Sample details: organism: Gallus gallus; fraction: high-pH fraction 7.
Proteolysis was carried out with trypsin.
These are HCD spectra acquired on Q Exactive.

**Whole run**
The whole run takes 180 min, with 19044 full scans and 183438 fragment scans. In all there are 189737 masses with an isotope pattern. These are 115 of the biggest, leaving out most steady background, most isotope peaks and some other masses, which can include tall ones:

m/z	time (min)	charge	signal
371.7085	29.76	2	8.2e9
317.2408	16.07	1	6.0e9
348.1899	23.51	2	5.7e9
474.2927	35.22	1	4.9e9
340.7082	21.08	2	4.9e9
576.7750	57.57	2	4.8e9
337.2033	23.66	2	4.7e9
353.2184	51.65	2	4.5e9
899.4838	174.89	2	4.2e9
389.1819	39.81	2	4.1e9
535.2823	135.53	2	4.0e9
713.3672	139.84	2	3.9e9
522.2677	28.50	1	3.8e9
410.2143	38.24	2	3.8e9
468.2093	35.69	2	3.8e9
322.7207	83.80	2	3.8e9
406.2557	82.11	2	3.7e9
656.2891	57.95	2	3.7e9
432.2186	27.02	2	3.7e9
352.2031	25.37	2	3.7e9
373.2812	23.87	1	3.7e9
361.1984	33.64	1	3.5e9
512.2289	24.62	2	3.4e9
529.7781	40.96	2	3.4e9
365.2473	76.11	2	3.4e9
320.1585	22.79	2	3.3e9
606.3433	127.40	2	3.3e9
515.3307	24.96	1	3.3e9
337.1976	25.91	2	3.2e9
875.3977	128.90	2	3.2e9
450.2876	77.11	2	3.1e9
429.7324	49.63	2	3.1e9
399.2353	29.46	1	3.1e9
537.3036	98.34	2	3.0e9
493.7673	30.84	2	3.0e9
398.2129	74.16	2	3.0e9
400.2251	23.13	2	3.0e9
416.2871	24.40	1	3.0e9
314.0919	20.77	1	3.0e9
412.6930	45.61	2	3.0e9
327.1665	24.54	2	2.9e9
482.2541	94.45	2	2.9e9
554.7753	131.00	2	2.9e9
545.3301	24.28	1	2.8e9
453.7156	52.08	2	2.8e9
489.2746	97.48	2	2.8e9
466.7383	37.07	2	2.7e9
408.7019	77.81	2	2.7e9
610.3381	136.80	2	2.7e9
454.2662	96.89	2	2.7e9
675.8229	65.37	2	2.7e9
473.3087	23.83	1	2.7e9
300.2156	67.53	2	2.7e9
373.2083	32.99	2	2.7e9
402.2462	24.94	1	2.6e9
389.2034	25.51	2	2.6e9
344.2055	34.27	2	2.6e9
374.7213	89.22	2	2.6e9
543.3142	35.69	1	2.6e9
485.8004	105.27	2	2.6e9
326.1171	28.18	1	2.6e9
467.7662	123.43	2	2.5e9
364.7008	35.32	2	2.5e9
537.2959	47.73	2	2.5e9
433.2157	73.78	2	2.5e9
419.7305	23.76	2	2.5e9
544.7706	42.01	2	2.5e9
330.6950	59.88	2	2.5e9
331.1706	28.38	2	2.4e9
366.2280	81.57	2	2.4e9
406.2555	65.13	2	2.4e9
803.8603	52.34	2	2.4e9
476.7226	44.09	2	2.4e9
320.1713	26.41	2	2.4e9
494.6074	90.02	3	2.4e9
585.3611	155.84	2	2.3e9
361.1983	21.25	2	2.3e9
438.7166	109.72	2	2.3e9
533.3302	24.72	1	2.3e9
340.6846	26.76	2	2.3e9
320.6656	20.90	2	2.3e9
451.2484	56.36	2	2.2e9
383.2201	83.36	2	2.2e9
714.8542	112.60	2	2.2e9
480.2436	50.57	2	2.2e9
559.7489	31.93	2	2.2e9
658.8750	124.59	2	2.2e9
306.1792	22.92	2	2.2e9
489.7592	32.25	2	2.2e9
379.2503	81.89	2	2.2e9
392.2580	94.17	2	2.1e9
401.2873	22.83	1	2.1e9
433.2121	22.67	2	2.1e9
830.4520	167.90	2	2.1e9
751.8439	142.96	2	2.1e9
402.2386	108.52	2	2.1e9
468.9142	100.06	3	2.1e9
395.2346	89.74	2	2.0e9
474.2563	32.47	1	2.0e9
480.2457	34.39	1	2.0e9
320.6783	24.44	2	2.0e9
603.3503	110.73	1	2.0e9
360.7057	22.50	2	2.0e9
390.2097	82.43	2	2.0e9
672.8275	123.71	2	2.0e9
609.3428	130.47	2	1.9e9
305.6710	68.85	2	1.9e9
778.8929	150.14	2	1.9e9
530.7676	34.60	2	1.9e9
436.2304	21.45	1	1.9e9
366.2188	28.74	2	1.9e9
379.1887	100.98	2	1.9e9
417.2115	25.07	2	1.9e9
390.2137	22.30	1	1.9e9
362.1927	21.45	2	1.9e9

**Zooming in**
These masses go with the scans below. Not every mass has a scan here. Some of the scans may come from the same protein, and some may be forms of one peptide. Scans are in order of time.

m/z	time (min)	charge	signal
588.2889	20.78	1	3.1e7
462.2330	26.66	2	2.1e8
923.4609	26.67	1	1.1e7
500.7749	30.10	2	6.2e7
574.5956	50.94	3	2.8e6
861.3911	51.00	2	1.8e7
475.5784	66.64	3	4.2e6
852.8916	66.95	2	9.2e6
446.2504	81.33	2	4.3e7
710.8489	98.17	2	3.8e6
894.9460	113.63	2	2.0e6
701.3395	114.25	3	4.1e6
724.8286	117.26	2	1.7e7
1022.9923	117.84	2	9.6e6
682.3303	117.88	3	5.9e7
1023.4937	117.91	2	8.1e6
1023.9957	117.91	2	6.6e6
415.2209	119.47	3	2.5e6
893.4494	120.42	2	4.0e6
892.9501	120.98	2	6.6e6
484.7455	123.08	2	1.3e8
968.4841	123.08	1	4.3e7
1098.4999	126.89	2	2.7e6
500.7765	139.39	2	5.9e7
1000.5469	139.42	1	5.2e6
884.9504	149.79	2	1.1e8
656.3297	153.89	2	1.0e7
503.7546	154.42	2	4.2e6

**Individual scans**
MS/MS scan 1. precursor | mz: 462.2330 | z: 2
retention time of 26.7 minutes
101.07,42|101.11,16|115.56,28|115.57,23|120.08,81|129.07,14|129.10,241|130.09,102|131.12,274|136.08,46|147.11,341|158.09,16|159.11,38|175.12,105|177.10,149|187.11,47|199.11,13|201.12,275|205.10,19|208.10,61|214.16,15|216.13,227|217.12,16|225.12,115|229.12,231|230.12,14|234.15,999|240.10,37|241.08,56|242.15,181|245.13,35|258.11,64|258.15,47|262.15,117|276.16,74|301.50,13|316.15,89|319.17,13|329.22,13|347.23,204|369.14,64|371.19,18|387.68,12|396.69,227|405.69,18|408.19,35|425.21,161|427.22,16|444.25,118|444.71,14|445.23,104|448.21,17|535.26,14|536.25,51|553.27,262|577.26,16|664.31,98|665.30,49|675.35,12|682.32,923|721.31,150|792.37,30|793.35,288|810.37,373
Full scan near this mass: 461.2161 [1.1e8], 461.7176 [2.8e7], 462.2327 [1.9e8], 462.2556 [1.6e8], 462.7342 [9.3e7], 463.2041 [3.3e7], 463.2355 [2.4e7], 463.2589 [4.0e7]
Suggested sequence: IQEQYSR
P(correct): 99%
Other candidates: none in contention
Protein: Ferrochelatase, mitochondrial (FECH, O42479)
Peak annotations: 101.07 = imm(Q); 136.08 = imm(Y); 158.09 = y1-NH3; 175.12 = y1; 214.16 = a2; 225.12 = b2-NH3; 240.10 = int(QE-H2O); 242.15 = b2; 245.13 = y2-NH3; 258.11 = int(QE); 262.15 = y2; 371.19 = b3; 396.69 = y6-H2O++; 405.69 = y6++; 408.19 = y3-NH3; 425.21 = y3; 535.26 = y4-H2O; 536.25 = y4-NH3; 553.27 = y4; 664.31 = y5-H2O; 682.32 = y5; 792.37 = y6-H2O; 793.35 = y6-NH3; 810.37 = y6

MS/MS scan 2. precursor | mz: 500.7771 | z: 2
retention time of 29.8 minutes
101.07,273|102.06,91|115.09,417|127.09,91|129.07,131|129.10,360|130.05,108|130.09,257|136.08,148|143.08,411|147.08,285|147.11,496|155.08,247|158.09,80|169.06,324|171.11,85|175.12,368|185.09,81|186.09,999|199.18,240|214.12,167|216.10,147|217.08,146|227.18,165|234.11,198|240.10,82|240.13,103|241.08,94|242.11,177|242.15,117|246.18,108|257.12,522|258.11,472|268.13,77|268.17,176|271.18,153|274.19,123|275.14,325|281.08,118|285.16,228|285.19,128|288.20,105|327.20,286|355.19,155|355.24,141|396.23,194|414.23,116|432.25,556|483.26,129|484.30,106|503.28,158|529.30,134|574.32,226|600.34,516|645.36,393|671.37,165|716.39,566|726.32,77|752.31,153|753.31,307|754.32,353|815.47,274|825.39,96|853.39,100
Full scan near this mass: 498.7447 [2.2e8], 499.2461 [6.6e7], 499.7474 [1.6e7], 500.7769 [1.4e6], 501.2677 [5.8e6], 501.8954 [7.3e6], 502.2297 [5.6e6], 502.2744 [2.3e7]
Suggested sequence: GQVAAAAPSTK
P(correct): 99%
Other candidates: none in contention
Protein: Ferrochelatase, mitochondrial (FECH, O42479)
Peak annotations: 101.07 = imm(Q); 129.10 = y1-H2O; 130.09 = y1-NH3; 147.11 = y1; 158.09 = a2; 169.06 = b2-NH3; 186.09 = b2; 214.12 = int(AAA); 240.13 = int(AAP); 242.15 = int(VAA); 268.13 = b3-NH3; 285.16 = b3; 414.23 = y4-H2O; 432.25 = y4; 503.28 = y5; 574.32 = y6; 645.36 = y7; 716.39 = y8; 815.47 = y9

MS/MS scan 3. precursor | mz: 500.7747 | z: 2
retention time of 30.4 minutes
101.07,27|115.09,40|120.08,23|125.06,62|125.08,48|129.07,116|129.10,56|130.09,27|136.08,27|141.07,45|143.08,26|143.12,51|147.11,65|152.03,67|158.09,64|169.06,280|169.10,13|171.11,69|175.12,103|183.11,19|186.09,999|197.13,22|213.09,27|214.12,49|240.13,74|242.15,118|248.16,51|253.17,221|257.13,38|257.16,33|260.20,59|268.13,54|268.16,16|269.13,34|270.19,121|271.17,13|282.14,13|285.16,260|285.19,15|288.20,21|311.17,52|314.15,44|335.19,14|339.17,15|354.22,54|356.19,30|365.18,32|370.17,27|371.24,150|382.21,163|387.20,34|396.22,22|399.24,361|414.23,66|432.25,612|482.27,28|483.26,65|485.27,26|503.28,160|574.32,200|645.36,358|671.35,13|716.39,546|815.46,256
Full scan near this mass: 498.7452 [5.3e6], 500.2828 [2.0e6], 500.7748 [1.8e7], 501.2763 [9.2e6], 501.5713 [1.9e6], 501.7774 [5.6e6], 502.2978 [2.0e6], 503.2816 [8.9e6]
The same precursor as scan 2. Recurring here: that scan's b3, y1, y4, y5, y6, y7, y8 and y9.
Suggested sequence: GQVAAAAPSTK
P(correct): 99%
Other candidates: none in contention
Protein: Ferrochelatase, mitochondrial (FECH, O42479)
Peak annotations: 101.07 = imm(Q); 115.09 = int(AA-CO); 129.10 = y1-H2O; 130.09 = y1-NH3; 143.08 = int(AA); 143.12 = int(VA-CO); 147.11 = y1; 158.09 = a2; 169.06 = b2-NH3; 169.10 = int(AP); 171.11 = int(VA); 186.09 = b2; 214.12 = int(AAA); 240.13 = int(AAP); 242.15 = int(VAA); 248.16 = y2; 257.16 = a3; 268.13 = b3-NH3; 285.16 = b3; 311.17 = int(AAAP); 335.19 = y3; 339.17 = b4-NH3; 356.19 = b4; 414.23 = y4-H2O; 432.25 = y4; 485.27 = y5-H2O; 503.28 = y5; 574.32 = y6; 645.36 = y7; 716.39 = y8; 815.46 = y9

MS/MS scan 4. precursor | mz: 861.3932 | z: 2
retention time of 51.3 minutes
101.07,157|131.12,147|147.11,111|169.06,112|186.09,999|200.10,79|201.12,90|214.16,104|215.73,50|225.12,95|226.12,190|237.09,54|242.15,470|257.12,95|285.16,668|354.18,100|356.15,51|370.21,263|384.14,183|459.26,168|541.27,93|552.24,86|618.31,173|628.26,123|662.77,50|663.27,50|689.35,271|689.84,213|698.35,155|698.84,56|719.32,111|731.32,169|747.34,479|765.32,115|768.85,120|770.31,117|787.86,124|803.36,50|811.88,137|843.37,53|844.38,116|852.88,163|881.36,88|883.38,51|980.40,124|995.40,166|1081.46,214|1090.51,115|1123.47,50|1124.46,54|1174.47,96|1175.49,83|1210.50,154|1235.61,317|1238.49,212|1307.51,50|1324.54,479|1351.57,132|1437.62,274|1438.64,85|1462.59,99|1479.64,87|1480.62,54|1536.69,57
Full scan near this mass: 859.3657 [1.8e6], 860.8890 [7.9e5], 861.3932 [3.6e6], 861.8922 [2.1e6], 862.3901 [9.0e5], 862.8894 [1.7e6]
Suggested sequence: IQQLNENAEEEEM(+15.99)K via the M+1 peak
P(correct): 99%
Other candidates: none in contention
Protein: Kinetochore protein NUF2 (NUF2, A0A140T8H9)
Peak annotations: 101.07 = imm(Q); 147.11 = y1; 214.16 = a2; 225.12 = b2-NH3; 242.15 = b2; 370.21 = b3; 552.24 = y4; 663.27 = y5-H2O; 731.32 = y12-H2O++; 881.36 = y7; 995.40 = y8; 1124.46 = y9; 1238.49 = y10; 1351.57 = y11; 1462.59 = y12-NH3; 1479.64 = y12

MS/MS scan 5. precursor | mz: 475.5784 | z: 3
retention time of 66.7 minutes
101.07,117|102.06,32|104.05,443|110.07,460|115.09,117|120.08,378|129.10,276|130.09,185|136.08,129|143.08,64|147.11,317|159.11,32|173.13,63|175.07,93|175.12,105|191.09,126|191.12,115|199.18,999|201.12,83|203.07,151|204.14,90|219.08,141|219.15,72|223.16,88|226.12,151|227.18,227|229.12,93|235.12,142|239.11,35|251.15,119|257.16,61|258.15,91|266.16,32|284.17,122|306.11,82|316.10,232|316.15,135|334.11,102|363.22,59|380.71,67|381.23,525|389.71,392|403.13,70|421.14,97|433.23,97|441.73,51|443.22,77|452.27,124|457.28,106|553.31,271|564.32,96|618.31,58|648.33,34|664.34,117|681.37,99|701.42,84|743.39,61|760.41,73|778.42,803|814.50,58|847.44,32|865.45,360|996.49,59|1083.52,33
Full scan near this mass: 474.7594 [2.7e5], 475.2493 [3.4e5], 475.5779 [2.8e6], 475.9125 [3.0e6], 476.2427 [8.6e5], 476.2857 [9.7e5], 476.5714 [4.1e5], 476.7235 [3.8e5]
Suggested sequence: LLDSMSPQTAPHK
P(correct): 99%
Other candidates: none in contention
Protein: Ferrochelatase, mitochondrial (FECH, O42479)
Peak annotations: 101.07 = imm(Q); 104.05 = imm(M); 110.07 = imm(H); 129.10 = y1-H2O; 130.09 = y1-NH3; 147.11 = y1; 175.07 = int(DS-CO); 191.09 = int(SM-CO); 191.12 = y3++; 199.18 = a2; 201.12 = int(LD-CO); 203.07 = int(DS); 219.08 = int(SM); 226.12 = int(PQ); 227.18 = b2; 229.12 = int(LD); 235.12 = int(PH); 266.16 = y2-H2O; 284.17 = y2; 306.11 = int(SMS); 316.10 = int(DSM-H2O); 334.11 = int(DSM); 363.22 = y3-H2O; 380.71 = y7-H2O++; 381.23 = y3; 389.71 = y7++; 421.14 = int(DSMS); 433.23 = y8++; 452.27 = y4; 553.31 = y5; 664.34 = y6-NH3; 681.37 = y6; 760.41 = y7-H2O; 778.42 = y7; 847.44 = y8-H2O; 865.45 = y8; 996.49 = y9; 1083.52 = y10

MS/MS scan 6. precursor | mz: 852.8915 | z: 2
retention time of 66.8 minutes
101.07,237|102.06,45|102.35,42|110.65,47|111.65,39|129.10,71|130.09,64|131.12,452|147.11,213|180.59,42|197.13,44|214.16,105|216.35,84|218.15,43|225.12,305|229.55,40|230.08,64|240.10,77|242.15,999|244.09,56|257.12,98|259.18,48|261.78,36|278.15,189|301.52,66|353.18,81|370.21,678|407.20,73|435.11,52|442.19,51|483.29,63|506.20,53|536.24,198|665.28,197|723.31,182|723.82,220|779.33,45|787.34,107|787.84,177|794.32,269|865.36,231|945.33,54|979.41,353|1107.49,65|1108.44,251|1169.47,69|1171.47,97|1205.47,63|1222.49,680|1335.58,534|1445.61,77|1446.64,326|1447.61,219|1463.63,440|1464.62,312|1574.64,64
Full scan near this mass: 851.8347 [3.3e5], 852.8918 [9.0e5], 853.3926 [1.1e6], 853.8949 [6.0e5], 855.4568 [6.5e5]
Suggested sequence: IQQLNENAEEEEMK
P(correct): 99%
Other candidates: none in contention
Protein: Kinetochore protein NUF2 (NUF2, A0A140T8H9)
Peak annotations: 101.07 = imm(Q); 102.06 = imm(E); 129.10 = y1-H2O; 130.09 = y1-NH3; 147.11 = y1; 214.16 = a2; 225.12 = b2-NH3; 242.15 = b2; 244.09 = int(NE); 257.12 = int(QQ); 278.15 = y2; 353.18 = b3-NH3; 370.21 = b3; 407.20 = y3; 483.29 = b4; 536.24 = y4; 665.28 = y5; 723.31 = y12-H2O++; 723.82 = y12-NH3++; 787.34 = y13-H2O++; 787.84 = y13-NH3++; 794.32 = y6; 865.36 = y7; 979.41 = y8; 1108.44 = y9; 1205.47 = y10-NH3; 1222.49 = y10; 1335.58 = y11; 1445.61 = y12-H2O; 1463.63 = y12; 1574.64 = y13-NH3

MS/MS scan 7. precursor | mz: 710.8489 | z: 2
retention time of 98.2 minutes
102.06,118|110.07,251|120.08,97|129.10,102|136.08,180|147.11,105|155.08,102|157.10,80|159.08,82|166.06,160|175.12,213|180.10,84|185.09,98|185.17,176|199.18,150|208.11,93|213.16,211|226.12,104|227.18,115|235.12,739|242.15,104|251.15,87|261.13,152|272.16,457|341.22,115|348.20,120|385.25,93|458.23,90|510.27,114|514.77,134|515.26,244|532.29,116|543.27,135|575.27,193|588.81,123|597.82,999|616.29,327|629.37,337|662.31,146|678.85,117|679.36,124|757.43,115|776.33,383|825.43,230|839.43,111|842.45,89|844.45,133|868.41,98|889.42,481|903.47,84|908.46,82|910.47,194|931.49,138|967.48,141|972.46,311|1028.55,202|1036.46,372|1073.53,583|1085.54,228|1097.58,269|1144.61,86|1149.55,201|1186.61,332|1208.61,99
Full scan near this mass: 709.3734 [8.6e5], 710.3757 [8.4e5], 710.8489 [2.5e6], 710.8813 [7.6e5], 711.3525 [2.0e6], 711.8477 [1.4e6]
Suggested sequence: TGILM(+15.99)LNM(+15.99)GGPER
P(correct): 99%
Other candidates: none in contention
Protein: Ferrochelatase, mitochondrial (FECH, O42479)
Peak annotations: 102.06 = imm(E); 159.08 = b2; 175.12 = y1; 272.16 = b3; 385.25 = b4; 458.23 = y4; 515.26 = y5; 532.29 = b5; 543.27 = y10-CH4SO++; 575.27 = y10++; 678.85 = precursor-CH4SO++; 679.36 = precursor-CH4SO++ iso1; 776.33 = y7; 825.43 = y8-CH4SO; 889.42 = y8; 972.46 = y9-CH4SO; 1036.46 = y9; 1085.54 = y10-CH4SO; 1149.55 = y10
Looks chimeric with: GPAPPGTLLPPC(+57.02)SR (2+), giving 155.08 = b2; 226.12 = b3; 616.29 = y5; 842.45 = y7; 1097.58 = y10

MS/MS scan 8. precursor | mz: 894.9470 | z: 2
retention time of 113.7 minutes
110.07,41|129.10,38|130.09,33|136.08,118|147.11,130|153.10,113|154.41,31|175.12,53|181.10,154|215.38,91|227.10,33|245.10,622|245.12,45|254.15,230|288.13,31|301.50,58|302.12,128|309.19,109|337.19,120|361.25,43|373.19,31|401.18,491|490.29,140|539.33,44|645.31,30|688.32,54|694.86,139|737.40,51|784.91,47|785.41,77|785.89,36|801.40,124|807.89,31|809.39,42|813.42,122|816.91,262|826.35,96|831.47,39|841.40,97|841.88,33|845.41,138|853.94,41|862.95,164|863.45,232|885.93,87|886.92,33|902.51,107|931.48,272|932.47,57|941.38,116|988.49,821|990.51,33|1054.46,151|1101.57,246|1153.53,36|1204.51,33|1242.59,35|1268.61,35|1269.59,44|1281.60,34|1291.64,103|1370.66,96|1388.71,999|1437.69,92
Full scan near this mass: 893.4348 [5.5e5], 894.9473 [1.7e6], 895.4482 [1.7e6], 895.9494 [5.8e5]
Suggested sequence: VGPM(+15.99)PW(+3.99)LGPQTDETIK
P(correct): 90%
Other candidates: none in contention
Protein: a variant or close relative of Ferrochelatase, mitochondrial (FECH, O42479)
Peak annotations: 129.10 = a2; 130.09 = y1-NH3; 147.11 = y1; 245.10 = int(PM(+15.99)); 254.15 = b3; 288.13 = int(PW(+3.99)); 302.12 = int(GPM(+15.99)); 337.19 = b4-CH4SO; 361.25 = y3; 373.19 = a4; 401.18 = b4; 490.29 = y4; 645.31 = int(PM(+15.99)PW(+3.99)L); 688.32 = b6; 694.86 = y12++; 737.40 = b7-CH4SO; 784.91 = y14-CH4SO++; 785.41 = y14-CH4SO++ iso1; 801.40 = b7; 807.89 = y14-H2O++; 813.42 = y15-CH4SO++; 816.91 = y14++; 845.41 = y15++; 862.95 = precursor-CH4SO++; 863.45 = precursor-CH4SO++ iso1; 885.93 = precursor-H2O++; 931.48 = y8; 988.49 = y9; 1101.57 = y10; 1281.60 = b12-H2O; 1291.64 = y11; 1388.71 = y12

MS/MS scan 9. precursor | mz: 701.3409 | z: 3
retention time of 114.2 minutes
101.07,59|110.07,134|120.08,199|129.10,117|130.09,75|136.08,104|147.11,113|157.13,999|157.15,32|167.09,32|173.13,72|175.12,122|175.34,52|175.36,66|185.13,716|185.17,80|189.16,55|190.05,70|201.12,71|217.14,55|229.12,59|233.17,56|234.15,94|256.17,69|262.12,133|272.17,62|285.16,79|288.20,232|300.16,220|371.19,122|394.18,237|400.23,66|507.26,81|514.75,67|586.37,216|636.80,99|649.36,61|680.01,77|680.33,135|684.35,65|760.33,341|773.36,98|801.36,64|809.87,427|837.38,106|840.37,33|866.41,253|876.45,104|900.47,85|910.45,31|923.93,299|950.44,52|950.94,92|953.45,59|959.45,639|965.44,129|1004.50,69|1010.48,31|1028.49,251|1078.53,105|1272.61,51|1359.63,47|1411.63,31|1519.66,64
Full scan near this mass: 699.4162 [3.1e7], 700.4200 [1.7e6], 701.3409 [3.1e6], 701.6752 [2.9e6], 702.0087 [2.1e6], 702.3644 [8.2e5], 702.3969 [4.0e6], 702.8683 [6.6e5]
Suggested sequence: ALADLVC(+57.02)SH(+57.02)IQSNEIC(+57.02)SK
P(correct): 90%
Other candidates: none in contention
Protein: Ferrochelatase, mitochondrial (FECH, O42479)
Peak annotations: 101.07 = imm(Q); 110.07 = imm(H); 129.10 = y1-H2O; 130.09 = y1-NH3; 147.11 = y1; 157.13 = a2; 185.13 = b2; 201.12 = int(DL-CO); 229.12 = int(DL); 234.15 = y2; 256.17 = b3; 300.16 = int(LAD); 371.19 = b4; 394.18 = y3; 507.26 = y4; 636.80 = y10++; 680.33 = y11++; 760.33 = y12++; 801.36 = y13-NH3++; 809.87 = y13++; 837.38 = y7; 866.41 = y14++; 923.93 = y15++; 950.44 = y16-H2O++; 950.94 = y16-NH3++; 959.45 = y16++; 965.44 = y8; 1078.53 = y9; 1272.61 = y10; 1359.63 = y11; 1519.66 = y12

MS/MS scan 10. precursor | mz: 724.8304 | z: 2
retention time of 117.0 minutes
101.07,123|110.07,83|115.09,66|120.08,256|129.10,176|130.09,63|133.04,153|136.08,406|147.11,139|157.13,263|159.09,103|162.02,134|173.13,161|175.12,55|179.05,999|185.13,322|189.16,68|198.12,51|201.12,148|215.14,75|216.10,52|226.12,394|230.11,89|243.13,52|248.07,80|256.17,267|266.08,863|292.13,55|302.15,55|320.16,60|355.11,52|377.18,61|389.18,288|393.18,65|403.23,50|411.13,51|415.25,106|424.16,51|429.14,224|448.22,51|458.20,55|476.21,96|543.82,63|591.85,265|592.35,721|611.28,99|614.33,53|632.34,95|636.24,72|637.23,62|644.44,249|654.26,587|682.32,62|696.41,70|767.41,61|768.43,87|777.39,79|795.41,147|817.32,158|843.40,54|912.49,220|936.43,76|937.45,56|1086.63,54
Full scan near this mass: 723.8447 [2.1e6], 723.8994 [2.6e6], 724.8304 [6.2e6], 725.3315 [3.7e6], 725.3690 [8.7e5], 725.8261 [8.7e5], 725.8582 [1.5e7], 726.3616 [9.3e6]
Suggested sequence: AIAFTQYPQYSC(+57.02)
P(correct): 99%
Other candidates: none in contention
Protein: Ferrochelatase, mitochondrial (FECH, O42479)
Peak annotations: 101.07 = imm(Q); 120.08 = imm(F); 133.04 = imm(C(cam)); 136.08 = imm(Y); 157.13 = a2; 179.05 = y1; 185.13 = b2; 198.12 = int(PQ-CO); 226.12 = int(PQ); 230.11 = int(TQ); 248.07 = y2-H2O; 256.17 = b3; 266.08 = y2; 292.13 = int(QY); 302.15 = int(AFT-H2O); 320.16 = int(AFT); 377.18 = int(FTQ); 389.18 = int(QYP); 393.18 = int(TQY); 403.23 = b4; 411.13 = y3-H2O; 429.14 = y3; 448.22 = int(AFTQ); 476.21 = int(PQYS); 614.33 = b6-H2O; 632.34 = b6; 636.24 = y5-H2O; 637.23 = y5-NH3; 654.26 = y5; 767.41 = a7; 777.39 = b7-H2O; 795.41 = b7; 817.32 = y6

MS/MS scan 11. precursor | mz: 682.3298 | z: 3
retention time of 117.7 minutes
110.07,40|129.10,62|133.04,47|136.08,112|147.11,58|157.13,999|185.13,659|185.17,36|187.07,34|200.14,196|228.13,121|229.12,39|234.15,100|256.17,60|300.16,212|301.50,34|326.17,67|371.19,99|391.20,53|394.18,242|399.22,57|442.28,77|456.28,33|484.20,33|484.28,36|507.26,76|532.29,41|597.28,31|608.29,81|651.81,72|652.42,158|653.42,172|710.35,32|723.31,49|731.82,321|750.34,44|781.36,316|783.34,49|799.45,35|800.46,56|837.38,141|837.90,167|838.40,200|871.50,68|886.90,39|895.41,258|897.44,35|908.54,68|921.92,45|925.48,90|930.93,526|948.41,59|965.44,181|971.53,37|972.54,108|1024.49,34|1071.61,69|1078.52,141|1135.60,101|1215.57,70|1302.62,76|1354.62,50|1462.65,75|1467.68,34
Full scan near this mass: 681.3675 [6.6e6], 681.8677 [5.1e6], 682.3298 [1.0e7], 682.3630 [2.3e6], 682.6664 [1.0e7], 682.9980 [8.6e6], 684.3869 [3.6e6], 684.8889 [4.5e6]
Relative to scan 9, this peptide measures about 57.03 Da lighter. Shared peaks include scan 9's b4, y1, y2, y3, y4, y7, y8 and y9. Moved by the same mass, divided by the ion's charge: scan 9's y10 to 1215.57, y10++ to 608.29, y11 to 1302.62, y11++ to 651.81, y12 to 1462.65.
Suggested sequence: ALADLVC(+57.02)SHIQSNEIC(+57.02)SK
P(correct): 99%
Other candidates: none in contention
Protein: Ferrochelatase, mitochondrial (FECH, O42479)
Peak annotations: 110.07 = imm(H); 129.10 = y1-H2O; 133.04 = imm(C(cam)); 147.11 = y1; 157.13 = a2; 185.13 = b2; 187.07 = int(AD); 229.12 = int(DL); 234.15 = y2; 256.17 = b3; 300.16 = int(LAD); 371.19 = b4; 394.18 = y3; 399.22 = int(ADLV); 456.28 = a5; 484.20 = int(VC(+57.02)SH); 484.28 = b5; 507.26 = y4; 597.28 = y15+++; 608.29 = y10++; 651.81 = y11++; 723.31 = y12-NH3++; 731.82 = y12++; 750.34 = y6; 781.36 = y13++; 837.38 = y7; 837.90 = y14++; 838.40 = y14++ iso1; 886.90 = y15-NH3++; 895.41 = y15++; 921.92 = y16-H2O++; 930.93 = y16++; 948.41 = y8-NH3; 965.44 = y8; 1078.52 = y9; 1215.57 = y10; 1302.62 = y11; 1462.65 = y12
Looks chimeric with: NLYTAM(+15.99)PLPIGR (2+), giving 228.13 = b2; 391.20 = b3; 442.28 = y4; 652.42 = y6; 799.45 = y7; 971.53 = y9

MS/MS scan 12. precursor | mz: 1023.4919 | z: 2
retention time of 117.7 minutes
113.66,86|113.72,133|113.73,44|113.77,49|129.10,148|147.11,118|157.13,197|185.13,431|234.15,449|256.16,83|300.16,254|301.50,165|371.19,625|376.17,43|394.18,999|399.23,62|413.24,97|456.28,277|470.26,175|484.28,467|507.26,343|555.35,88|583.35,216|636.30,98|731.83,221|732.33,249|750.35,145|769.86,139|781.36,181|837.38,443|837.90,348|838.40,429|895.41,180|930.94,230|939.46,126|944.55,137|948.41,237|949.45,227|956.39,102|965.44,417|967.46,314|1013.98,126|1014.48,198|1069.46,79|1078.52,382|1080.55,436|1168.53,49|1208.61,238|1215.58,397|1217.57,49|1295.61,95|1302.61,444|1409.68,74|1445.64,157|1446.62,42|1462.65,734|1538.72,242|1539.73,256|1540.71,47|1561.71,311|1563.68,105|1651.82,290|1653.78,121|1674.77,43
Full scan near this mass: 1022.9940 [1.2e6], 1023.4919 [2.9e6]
Suggested sequence: ALADLVC(+57.02)SHIQSNEIC(+57.02)SK via the M+1 peak
P(correct): 99%
Other candidates: none in contention
Protein: Ferrochelatase, mitochondrial (FECH, O42479)
Peak annotations: 129.10 = y1-H2O; 147.11 = y1; 157.13 = a2; 185.13 = b2; 234.15 = y2; 256.16 = b3; 300.16 = int(LAD); 371.19 = b4; 376.17 = y3-H2O; 394.18 = y3; 413.24 = int(LADL); 456.28 = a5; 484.28 = b5; 507.26 = y4; 555.35 = a6; 583.35 = b6; 636.30 = y5; 731.83 = y12++; 732.33 = y6-H2O; 750.35 = y6; 769.86 = b14++; 781.36 = y13++; 837.38 = y7; 837.90 = y14++; 838.40 = y14++ iso1; 895.41 = y15++; 930.94 = y16++; 939.46 = a9; 948.41 = y8-NH3; 949.45 = b9-H2O; 965.44 = y8; 967.46 = b9; 1013.98 = precursor-H2O++; 1014.48 = precursor-NH3++; 1078.52 = y9; 1080.55 = b10; 1208.61 = b11; 1215.58 = y10; 1302.61 = y11; 1409.68 = b13; 1462.65 = y12; 1538.72 = b14; 1561.71 = y13; 1651.82 = b15

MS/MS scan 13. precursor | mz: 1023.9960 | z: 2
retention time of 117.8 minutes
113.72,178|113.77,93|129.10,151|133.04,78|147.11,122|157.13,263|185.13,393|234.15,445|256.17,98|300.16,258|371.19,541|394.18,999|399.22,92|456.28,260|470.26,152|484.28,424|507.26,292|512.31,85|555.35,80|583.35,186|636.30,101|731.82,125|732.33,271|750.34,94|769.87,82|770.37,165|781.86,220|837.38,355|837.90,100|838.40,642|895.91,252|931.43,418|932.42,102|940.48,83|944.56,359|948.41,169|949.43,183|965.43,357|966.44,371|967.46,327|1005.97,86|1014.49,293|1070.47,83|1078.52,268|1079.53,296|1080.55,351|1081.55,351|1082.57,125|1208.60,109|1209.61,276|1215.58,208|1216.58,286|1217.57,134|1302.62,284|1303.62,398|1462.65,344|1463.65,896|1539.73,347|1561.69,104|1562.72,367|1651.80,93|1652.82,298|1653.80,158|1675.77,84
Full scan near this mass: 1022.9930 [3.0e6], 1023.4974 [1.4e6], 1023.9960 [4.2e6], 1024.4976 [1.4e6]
Suggested sequence: ALADLVC(+57.02)SHIQSNEIC(+57.02)SK via the M+2 peak
P(correct): 99%
Other candidates: none in contention
Protein: Ferrochelatase, mitochondrial (FECH, O42479)
Peak annotations: 129.10 = y1-H2O; 133.04 = imm(C(cam)); 147.11 = y1; 157.13 = a2; 185.13 = b2; 234.15 = y2; 256.17 = b3; 300.16 = int(LAD); 371.19 = b4; 394.18 = y3; 399.22 = int(ADLV); 456.28 = a5; 484.28 = b5; 507.26 = y4; 555.35 = a6; 583.35 = b6; 636.30 = y5; 731.82 = y12++; 732.33 = y6-H2O; 750.34 = y6; 769.87 = b14++; 770.37 = b14++ iso1; 837.38 = y7; 837.90 = y14++; 948.41 = y8-NH3; 965.43 = y8; 966.44 = y8 iso1; 967.46 = b9; 1014.49 = precursor-NH3++; 1078.52 = y9; 1079.53 = y9 iso1; 1080.55 = b10; 1081.55 = b10 iso1; 1208.60 = b11; 1209.61 = b11 iso1; 1215.58 = y10; 1216.58 = y10 iso1; 1302.62 = y11; 1303.62 = y11 iso1; 1462.65 = y12; 1463.65 = y12 iso1; 1561.69 = y13; 1651.80 = b15

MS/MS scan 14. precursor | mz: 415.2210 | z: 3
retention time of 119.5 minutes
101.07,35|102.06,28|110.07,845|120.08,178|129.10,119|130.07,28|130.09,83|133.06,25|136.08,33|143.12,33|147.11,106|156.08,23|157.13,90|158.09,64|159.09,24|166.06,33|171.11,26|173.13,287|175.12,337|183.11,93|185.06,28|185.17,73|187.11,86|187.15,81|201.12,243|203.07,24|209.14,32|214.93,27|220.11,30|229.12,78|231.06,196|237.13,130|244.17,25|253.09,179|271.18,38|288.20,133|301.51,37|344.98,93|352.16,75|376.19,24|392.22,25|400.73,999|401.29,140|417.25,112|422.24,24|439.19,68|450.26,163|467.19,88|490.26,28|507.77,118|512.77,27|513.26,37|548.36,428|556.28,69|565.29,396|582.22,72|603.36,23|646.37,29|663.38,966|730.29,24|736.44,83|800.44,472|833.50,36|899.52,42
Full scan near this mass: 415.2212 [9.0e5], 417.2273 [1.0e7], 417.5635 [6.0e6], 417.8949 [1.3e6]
Suggested sequence: LDDVHDFLLR via the M+1 peak
P(correct): 99%
Other candidates: none in contention
Protein: Ferrochelatase, mitochondrial (FECH, O42479)
Peak annotations: 110.07 = imm(H); 120.08 = imm(F); 158.09 = y1-NH3; 175.12 = y1; 201.12 = a2; 203.07 = int(DD-CO); 209.14 = int(VH-CO); 229.12 = b2; 231.06 = int(DD); 237.13 = int(VH); 253.09 = int(HD); 271.18 = y2-NH3; 288.20 = y2; 352.16 = int(DVH); 376.19 = int(DFL); 400.73 = y6++; 401.29 = y3; 450.26 = y7++; 467.19 = int(DDVH); 507.77 = y8++; 548.36 = y4; 556.28 = y9-H2O++; 565.29 = y9++; 663.38 = y5; 800.44 = y6; 899.52 = y7

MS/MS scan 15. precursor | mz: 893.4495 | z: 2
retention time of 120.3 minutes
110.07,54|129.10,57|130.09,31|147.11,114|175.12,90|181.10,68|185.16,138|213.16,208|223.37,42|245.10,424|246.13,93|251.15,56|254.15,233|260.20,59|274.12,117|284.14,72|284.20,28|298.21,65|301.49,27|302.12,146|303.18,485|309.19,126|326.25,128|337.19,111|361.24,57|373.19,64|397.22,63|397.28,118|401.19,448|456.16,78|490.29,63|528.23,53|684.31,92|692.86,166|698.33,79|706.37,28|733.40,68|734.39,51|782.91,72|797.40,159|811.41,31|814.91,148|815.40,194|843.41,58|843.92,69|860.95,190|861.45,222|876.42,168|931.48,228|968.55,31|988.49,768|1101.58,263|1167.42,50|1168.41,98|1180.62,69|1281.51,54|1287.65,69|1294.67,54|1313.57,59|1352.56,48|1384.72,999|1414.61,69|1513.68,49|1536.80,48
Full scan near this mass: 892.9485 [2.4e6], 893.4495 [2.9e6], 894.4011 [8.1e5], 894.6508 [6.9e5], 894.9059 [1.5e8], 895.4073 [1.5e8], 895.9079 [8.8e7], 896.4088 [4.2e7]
Suggested sequence: VGPM(+15.99)PWLGPQTDETIK via the M+1 peak
P(correct): 99%
Other candidates: none in contention
Protein: a variant or close relative of Ferrochelatase, mitochondrial (FECH, O42479)
Peak annotations: 129.10 = a2; 130.09 = y1-NH3; 147.11 = y1; 245.10 = int(PM(+15.99)); 254.15 = b3; 260.20 = y2; 284.14 = int(PW); 302.12 = int(GPM(+15.99)); 337.19 = b4-CH4SO; 361.24 = y3; 373.19 = a4; 397.22 = int(PWL); 401.19 = b4; 490.29 = y4; 528.23 = int(PM(+15.99)PW); 684.31 = b6; 692.86 = y12++; 698.33 = int(PM(+15.99)PWLG); 706.37 = y6; 733.40 = b7-CH4SO; 782.91 = y14-CH4SO++; 797.40 = b7; 814.91 = y14++; 815.40 = y14++ iso1; 843.41 = y15++; 843.92 = y15++ iso1; 860.95 = precursor-CH4SO++; 861.45 = precursor-CH4SO++ iso1; 931.48 = y8; 988.49 = y9; 1101.58 = y10; 1287.65 = y11; 1384.72 = y12

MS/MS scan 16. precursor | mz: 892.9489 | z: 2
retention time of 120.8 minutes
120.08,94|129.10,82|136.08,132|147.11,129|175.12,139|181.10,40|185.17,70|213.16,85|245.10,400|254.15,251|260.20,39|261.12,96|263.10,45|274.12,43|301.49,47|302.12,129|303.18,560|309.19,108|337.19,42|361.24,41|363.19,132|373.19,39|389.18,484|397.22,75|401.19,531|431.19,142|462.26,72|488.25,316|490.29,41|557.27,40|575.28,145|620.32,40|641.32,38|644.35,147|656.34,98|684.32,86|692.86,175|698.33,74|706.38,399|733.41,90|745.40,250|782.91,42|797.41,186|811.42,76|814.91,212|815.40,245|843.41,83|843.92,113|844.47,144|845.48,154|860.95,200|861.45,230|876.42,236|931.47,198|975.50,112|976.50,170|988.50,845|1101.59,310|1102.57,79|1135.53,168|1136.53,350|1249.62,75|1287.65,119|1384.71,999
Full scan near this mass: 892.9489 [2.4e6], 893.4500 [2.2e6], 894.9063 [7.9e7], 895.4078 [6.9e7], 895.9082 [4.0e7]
Against scan 8, the neutral mass is about 4.00 Da lighter. Shared peaks include that scan's b3, b4, y1, y3, y4, y8, y9 and y10. Moved by the same mass, divided by the ion's charge: scan 8's b6 to 684.32, b7 to 797.41, y11 to 1287.65, y12 to 1384.71, y12++ to 692.86.
Suggested sequence: VGPM(+15.99)PWLGPQTDETIK
P(correct): 99%
Other candidates: none in contention
Protein: a variant or close relative of Ferrochelatase, mitochondrial (FECH, O42479)
Peak annotations: 129.10 = a2; 147.11 = y1; 254.15 = b3; 260.20 = y2; 302.12 = int(GPM(+15.99)); 337.19 = b4-CH4SO; 361.24 = y3; 373.19 = a4; 397.22 = int(PWL); 401.19 = b4; 490.29 = y4; 620.32 = b6-CH4SO; 641.32 = int(PM(+15.99)PWL); 684.32 = b6; 692.86 = y12++; 733.41 = b7-CH4SO; 782.91 = y14-CH4SO++; 797.41 = b7; 811.42 = y15-CH4SO++; 814.91 = y14++; 815.40 = y14++ iso1; 843.41 = y15++; 843.92 = y15++ iso1; 860.95 = precursor-CH4SO++; 861.45 = precursor-CH4SO++ iso1; 931.47 = y8; 988.50 = y9; 1101.59 = y10; 1287.65 = y11; 1384.71 = y12

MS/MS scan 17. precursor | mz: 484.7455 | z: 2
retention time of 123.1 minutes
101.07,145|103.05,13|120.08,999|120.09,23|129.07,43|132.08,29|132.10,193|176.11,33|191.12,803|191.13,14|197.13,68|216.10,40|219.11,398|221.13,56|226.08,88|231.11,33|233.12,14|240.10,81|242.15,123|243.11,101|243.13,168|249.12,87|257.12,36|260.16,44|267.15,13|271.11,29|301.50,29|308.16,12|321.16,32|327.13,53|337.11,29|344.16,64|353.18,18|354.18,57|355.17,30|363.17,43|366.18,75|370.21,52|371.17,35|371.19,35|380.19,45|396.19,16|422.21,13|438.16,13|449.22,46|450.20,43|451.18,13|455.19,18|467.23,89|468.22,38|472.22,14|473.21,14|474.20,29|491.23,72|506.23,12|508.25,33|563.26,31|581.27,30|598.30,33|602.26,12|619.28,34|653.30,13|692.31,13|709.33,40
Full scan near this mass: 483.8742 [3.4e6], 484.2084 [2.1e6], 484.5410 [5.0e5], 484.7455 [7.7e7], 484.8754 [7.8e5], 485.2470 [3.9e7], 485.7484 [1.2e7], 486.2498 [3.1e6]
Suggested sequence: AFFTNQQL
P(correct): 85%
Other candidates: none in contention
Protein: Ferrochelatase, mitochondrial (FECH, O42479)
Peak annotations: 101.07 = imm(Q); 120.08 = imm(F); 132.10 = y1; 191.12 = a2; 216.10 = int(TN); 219.11 = b2; 221.13 = int(FT-CO); 231.11 = int(FT-H2O); 242.15 = y2-H2O; 243.11 = int(NQ); 243.13 = y2-NH3; 249.12 = int(FT); 257.12 = int(QQ); 260.16 = y2; 344.16 = int(TNQ); 363.17 = int(FTN); 366.18 = b3; 370.21 = y3-H2O; 371.19 = y3-NH3; 396.19 = int(FFT); 449.22 = b4-H2O; 467.23 = b4; 472.22 = int(TNQQ); 491.23 = int(FTNQ); 563.26 = b5-H2O; 581.27 = b5; 692.31 = b6-NH3; 709.33 = b6

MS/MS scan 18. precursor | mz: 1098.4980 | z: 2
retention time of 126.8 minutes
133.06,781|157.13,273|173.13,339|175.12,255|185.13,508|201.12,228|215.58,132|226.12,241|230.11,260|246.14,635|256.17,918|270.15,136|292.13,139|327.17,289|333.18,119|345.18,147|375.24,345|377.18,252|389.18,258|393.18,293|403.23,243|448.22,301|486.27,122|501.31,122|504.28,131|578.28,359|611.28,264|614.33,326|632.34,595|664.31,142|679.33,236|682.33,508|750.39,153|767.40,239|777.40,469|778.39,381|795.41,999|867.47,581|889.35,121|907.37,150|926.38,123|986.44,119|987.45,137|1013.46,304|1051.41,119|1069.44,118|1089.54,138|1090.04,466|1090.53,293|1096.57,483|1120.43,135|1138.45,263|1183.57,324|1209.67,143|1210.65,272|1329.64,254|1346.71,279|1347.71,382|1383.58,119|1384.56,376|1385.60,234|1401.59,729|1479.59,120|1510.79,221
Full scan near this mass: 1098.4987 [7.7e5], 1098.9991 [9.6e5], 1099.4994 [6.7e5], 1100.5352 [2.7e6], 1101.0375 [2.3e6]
Against scan 10, this peptide measures about 747.34 Da heavier. The peaks in common include scan 10's b2, b3, b4, b6 and b7. Moved by the same mass: scan 10's y1 to 926.38 (y9 here), y5 to 1401.59 (y13 here).
Suggested sequence: AIAFTQYPQYSC(+57.02)STTGSSLN
P(correct): 99%
Other candidates: none in contention
Protein: Ferrochelatase, mitochondrial (FECH, O42479)
Peak annotations: 133.06 = y1; 157.13 = a2; 173.13 = int(SL-CO); 185.13 = b2; 201.12 = int(SL); 226.12 = int(PQ); 230.11 = int(TQ); 246.14 = y2; 256.17 = b3; 292.13 = int(QY); 333.18 = y3; 345.18 = int(GSSL); 375.24 = a4; 377.18 = int(FTQ); 389.18 = int(QYP); 393.18 = int(TQY); 403.23 = b4; 448.22 = int(AFTQ); 486.27 = b5-H2O; 504.28 = b5; 578.28 = y6; 614.33 = b6-H2O; 632.34 = b6; 679.33 = y7; 777.40 = b7-H2O; 778.39 = b7-NH3; 795.41 = b7; 926.38 = y9; 1183.57 = b10; 1383.58 = y13-H2O; 1384.56 = y13-NH3; 1401.59 = y13

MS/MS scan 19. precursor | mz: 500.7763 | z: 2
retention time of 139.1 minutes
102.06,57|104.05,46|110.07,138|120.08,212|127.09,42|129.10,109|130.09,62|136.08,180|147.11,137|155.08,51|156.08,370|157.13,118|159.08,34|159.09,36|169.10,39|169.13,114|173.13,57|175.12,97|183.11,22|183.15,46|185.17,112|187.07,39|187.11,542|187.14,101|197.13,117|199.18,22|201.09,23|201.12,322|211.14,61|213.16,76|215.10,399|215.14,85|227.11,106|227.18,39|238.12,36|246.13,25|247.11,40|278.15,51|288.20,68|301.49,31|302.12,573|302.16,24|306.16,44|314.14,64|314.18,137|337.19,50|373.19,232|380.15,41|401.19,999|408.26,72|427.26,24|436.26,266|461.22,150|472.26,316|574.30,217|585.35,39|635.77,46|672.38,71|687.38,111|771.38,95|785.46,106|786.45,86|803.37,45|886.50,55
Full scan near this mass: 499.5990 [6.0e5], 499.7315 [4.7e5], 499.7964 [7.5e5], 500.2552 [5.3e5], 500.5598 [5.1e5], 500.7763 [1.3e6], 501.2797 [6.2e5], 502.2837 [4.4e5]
Suggested sequence: DVVILFSAH
P(correct): 99%
Other candidates: none in contention
Protein: Ferrochelatase, mitochondrial (FECH, O42479)
Peak annotations: 110.07 = imm(H); 120.08 = imm(F); 156.08 = y1; 187.11 = a2; 215.10 = b2; 227.11 = y2; 427.26 = b4; 461.22 = y4; 574.30 = y5; 687.38 = y6; 786.45 = y7

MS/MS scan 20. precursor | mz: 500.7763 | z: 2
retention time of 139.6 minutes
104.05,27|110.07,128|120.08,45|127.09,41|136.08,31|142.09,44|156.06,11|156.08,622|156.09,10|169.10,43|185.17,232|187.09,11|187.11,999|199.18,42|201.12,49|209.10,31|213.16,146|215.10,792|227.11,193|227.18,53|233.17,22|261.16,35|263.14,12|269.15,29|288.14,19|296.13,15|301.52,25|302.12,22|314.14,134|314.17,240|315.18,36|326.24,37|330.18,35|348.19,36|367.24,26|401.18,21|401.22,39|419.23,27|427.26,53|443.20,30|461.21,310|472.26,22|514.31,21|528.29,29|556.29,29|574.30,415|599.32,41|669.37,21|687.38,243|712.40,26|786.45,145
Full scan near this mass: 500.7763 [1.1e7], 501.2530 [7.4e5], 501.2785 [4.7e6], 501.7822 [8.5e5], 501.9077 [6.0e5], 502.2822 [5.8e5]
The same precursor as scan 19. Shared peaks include scan 19's b2, b4, y1, y2, y4, y5, y6 and y7.
Suggested sequence: DVVILFSAH
P(correct): 99%
Other candidates: none in contention
Protein: Ferrochelatase, mitochondrial (FECH, O42479)
Peak annotations: 110.07 = imm(H); 120.08 = imm(F); 156.08 = y1; 185.17 = int(VI-CO); 187.11 = a2; 199.18 = int(IL-CO); 209.10 = y2-H2O; 213.16 = int(VI); 215.10 = b2; 227.11 = y2; 227.18 = int(IL); 233.17 = int(LF-CO); 261.16 = int(LF); 296.13 = y3-H2O; 314.14 = y3; 314.17 = b3; 326.24 = int(VIL); 330.18 = int(LFS-H2O); 348.19 = int(LFS); 419.23 = int(LFSA); 427.26 = b4; 443.20 = y4-H2O; 461.21 = y4; 556.29 = y5-H2O; 574.30 = y5; 669.37 = y6-H2O; 687.38 = y6; 786.45 = y7

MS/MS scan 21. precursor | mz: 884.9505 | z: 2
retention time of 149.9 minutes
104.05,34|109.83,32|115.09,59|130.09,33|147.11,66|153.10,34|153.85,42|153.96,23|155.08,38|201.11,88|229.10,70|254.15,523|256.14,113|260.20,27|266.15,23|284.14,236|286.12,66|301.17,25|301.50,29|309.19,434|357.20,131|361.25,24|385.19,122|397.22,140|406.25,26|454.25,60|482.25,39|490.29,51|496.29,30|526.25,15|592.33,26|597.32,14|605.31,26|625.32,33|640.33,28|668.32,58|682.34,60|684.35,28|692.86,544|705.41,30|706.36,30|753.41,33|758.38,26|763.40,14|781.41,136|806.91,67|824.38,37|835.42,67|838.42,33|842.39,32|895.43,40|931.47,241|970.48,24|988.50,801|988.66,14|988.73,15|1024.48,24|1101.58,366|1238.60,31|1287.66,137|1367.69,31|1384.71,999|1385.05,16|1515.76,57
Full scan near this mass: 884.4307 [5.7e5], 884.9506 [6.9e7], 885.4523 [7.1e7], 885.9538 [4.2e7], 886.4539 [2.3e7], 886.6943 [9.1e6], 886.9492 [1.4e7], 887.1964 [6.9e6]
Compared with scan 16, this peptide measures about 16.00 Da lighter. The peaks in common include that scan's y3, y4, y8, y9, y10, y11, y12 and y12++. Moved by the same mass, divided by the ion's charge: scan 16's b4 to 385.19, b6 to 668.32, b7 to 781.41, y14++ to 806.91, y15++ to 835.42.
Suggested sequence: VGPMPWLGPQTDETIK
P(correct): 99%
Other candidates: none in contention
Protein: a variant or close relative of Ferrochelatase, mitochondrial (FECH, O42479)
Peak annotations: 104.05 = imm(M); 130.09 = y1-NH3; 147.11 = y1; 155.08 = int(GP); 201.11 = int(PM-CO); 229.10 = int(PM); 254.15 = b3; 256.14 = int(PW-CO); 260.20 = y2; 284.14 = int(PW); 286.12 = int(GPM); 357.20 = a4; 361.25 = y3; 385.19 = b4; 397.22 = int(PWL); 454.25 = a5; 482.25 = b5; 490.29 = y4; 605.31 = y5; 625.32 = int(PMPWL); 640.33 = a6; 668.32 = b6; 682.34 = int(PMPWLG); 684.35 = y12-NH3++; 692.86 = y12++; 706.36 = y6; 753.41 = a7; 758.38 = y13++; 763.40 = b7-H2O; 781.41 = b7; 806.91 = y14++; 835.42 = y15++; 838.42 = b8; 931.47 = y8; 970.48 = y9-H2O; 988.50 = y9; 1101.58 = y10; 1287.66 = y11; 1367.69 = y12-NH3; 1384.71 = y12; 1515.76 = y13

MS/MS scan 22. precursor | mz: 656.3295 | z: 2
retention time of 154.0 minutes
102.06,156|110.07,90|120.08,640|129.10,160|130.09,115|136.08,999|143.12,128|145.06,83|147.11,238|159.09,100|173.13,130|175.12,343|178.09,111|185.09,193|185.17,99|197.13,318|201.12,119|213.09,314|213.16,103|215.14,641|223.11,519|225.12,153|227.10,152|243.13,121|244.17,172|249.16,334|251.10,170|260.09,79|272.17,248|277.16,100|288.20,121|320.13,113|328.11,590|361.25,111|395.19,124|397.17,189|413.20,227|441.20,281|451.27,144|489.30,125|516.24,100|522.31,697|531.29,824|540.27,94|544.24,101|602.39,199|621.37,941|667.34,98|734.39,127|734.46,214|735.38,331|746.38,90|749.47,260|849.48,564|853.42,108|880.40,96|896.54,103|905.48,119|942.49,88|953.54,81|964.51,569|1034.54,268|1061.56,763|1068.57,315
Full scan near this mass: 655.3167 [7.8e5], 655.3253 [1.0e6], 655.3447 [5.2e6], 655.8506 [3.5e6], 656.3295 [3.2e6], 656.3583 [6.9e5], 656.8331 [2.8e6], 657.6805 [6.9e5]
Suggested sequence: YSPDDIVAYLR
P(correct): 99%
Other candidates: none in contention
Protein: Kinetochore protein NUF2 (NUF2, A0A140T8H9)
Peak annotations: 136.08 = imm(Y); 175.12 = y1; 185.09 = int(SP); 185.17 = int(IV-CO); 213.09 = int(PD); 213.16 = int(IV); 223.11 = a2; 249.16 = int(YL-CO); 251.10 = b2; 277.16 = int(YL); 288.20 = y2; 328.11 = int(PDD); 441.20 = int(PDDI); 451.27 = y3; 522.31 = y4; 531.29 = y9++; 540.27 = int(PDDIV); 621.37 = y5; 734.46 = y6; 849.48 = y7; 964.51 = y8; 1061.56 = y9

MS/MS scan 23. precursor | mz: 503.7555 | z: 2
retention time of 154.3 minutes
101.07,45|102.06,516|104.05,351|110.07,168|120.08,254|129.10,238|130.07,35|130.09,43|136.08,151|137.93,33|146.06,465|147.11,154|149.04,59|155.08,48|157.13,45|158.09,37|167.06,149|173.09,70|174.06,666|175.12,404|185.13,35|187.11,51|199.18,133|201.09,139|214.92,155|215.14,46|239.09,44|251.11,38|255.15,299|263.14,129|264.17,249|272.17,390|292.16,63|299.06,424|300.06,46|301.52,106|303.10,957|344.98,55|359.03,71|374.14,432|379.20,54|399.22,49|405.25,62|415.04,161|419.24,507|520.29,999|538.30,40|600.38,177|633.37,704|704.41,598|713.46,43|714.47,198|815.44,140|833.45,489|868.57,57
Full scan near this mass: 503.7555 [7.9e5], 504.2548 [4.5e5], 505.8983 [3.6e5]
Suggested sequence: (+42.01)-MEALTFPR
P(correct): 99%
Other candidates: none in contention
Protein: Kinetochore protein NUF2 (NUF2, A0A140T8H9)
Peak annotations: 102.06 = imm(E); 104.05 = imm(M); 120.08 = imm(F); 146.06 = a1; 157.13 = int(AL-CO); 158.09 = y1-NH3; 173.09 = int(EA-CO); 174.06 = b1; 175.12 = y1; 185.13 = int(AL); 201.09 = int(EA); 215.14 = int(LT); 255.15 = y2-NH3; 272.17 = y2; 303.10 = b2; 374.14 = b3; 419.24 = y3; 520.29 = y4; 633.37 = y5; 704.41 = y6; 815.44 = y7-H2O; 833.45 = y7

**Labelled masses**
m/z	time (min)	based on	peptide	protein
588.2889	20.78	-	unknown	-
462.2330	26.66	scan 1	IQEQYSR	FECH
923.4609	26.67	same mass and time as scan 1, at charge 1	IQEQYSR	FECH
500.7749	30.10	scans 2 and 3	GQVAAAAPSTK	FECH
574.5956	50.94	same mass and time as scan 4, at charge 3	IQQLNENAEEEEM(+15.99)K via the M+1 peak	NUF2
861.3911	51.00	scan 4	IQQLNENAEEEEM(+15.99)K via the M+1 peak	NUF2
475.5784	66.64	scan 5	LLDSMSPQTAPHK	FECH
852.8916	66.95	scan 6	IQQLNENAEEEEMK	NUF2
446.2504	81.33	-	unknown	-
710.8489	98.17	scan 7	TGILM(+15.99)LNM(+15.99)GGPER	FECH
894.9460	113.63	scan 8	VGPM(+15.99)PW(+3.99)LGPQTDETIK	a variant or close relative of FECH
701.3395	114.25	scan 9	ALADLVC(+57.02)SH(+57.02)IQSNEIC(+57.02)SK	FECH
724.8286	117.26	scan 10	AIAFTQYPQYSC(+57.02)	FECH
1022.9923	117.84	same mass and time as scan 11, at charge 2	ALADLVC(+57.02)SHIQSNEIC(+57.02)SK	FECH
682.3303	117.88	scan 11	ALADLVC(+57.02)SHIQSNEIC(+57.02)SK	FECH
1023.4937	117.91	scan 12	ALADLVC(+57.02)SHIQSNEIC(+57.02)SK via the M+1 peak	FECH
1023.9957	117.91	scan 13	ALADLVC(+57.02)SHIQSNEIC(+57.02)SK via the M+2 peak	FECH
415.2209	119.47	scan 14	LDDVHDFLLR via the M+1 peak	FECH
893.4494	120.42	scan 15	VGPM(+15.99)PWLGPQTDETIK via the M+1 peak	a variant or close relative of FECH
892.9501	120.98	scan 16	VGPM(+15.99)PWLGPQTDETIK	a variant or close relative of FECH
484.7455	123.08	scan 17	AFFTNQQL	FECH
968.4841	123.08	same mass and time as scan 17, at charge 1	AFFTNQQL	FECH
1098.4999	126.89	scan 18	AIAFTQYPQYSC(+57.02)STTGSSLN	FECH
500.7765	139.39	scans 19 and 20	DVVILFSAH	FECH
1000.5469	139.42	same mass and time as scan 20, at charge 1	DVVILFSAH	FECH
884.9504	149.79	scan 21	VGPMPWLGPQTDETIK	a variant or close relative of FECH
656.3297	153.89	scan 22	YSPDDIVAYLR	NUF2
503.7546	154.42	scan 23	(+42.01)-MEALTFPR	NUF2

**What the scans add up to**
- Scans 1, 2, 3, 5, 7, 8, 9, 10, 11, 12, 13, 14, 15, 16, 17, 18, 19, 20 and 21: 11 peptides of Ferrochelatase, mitochondrial (FECH, O42479) or of its close relatives.
- Scans 4, 6, 22 and 23: 3 peptides of Kinetochore protein NUF2 (NUF2, A0A140T8H9). These scans cover residues 1-19 and 405-418 of its 469 residues.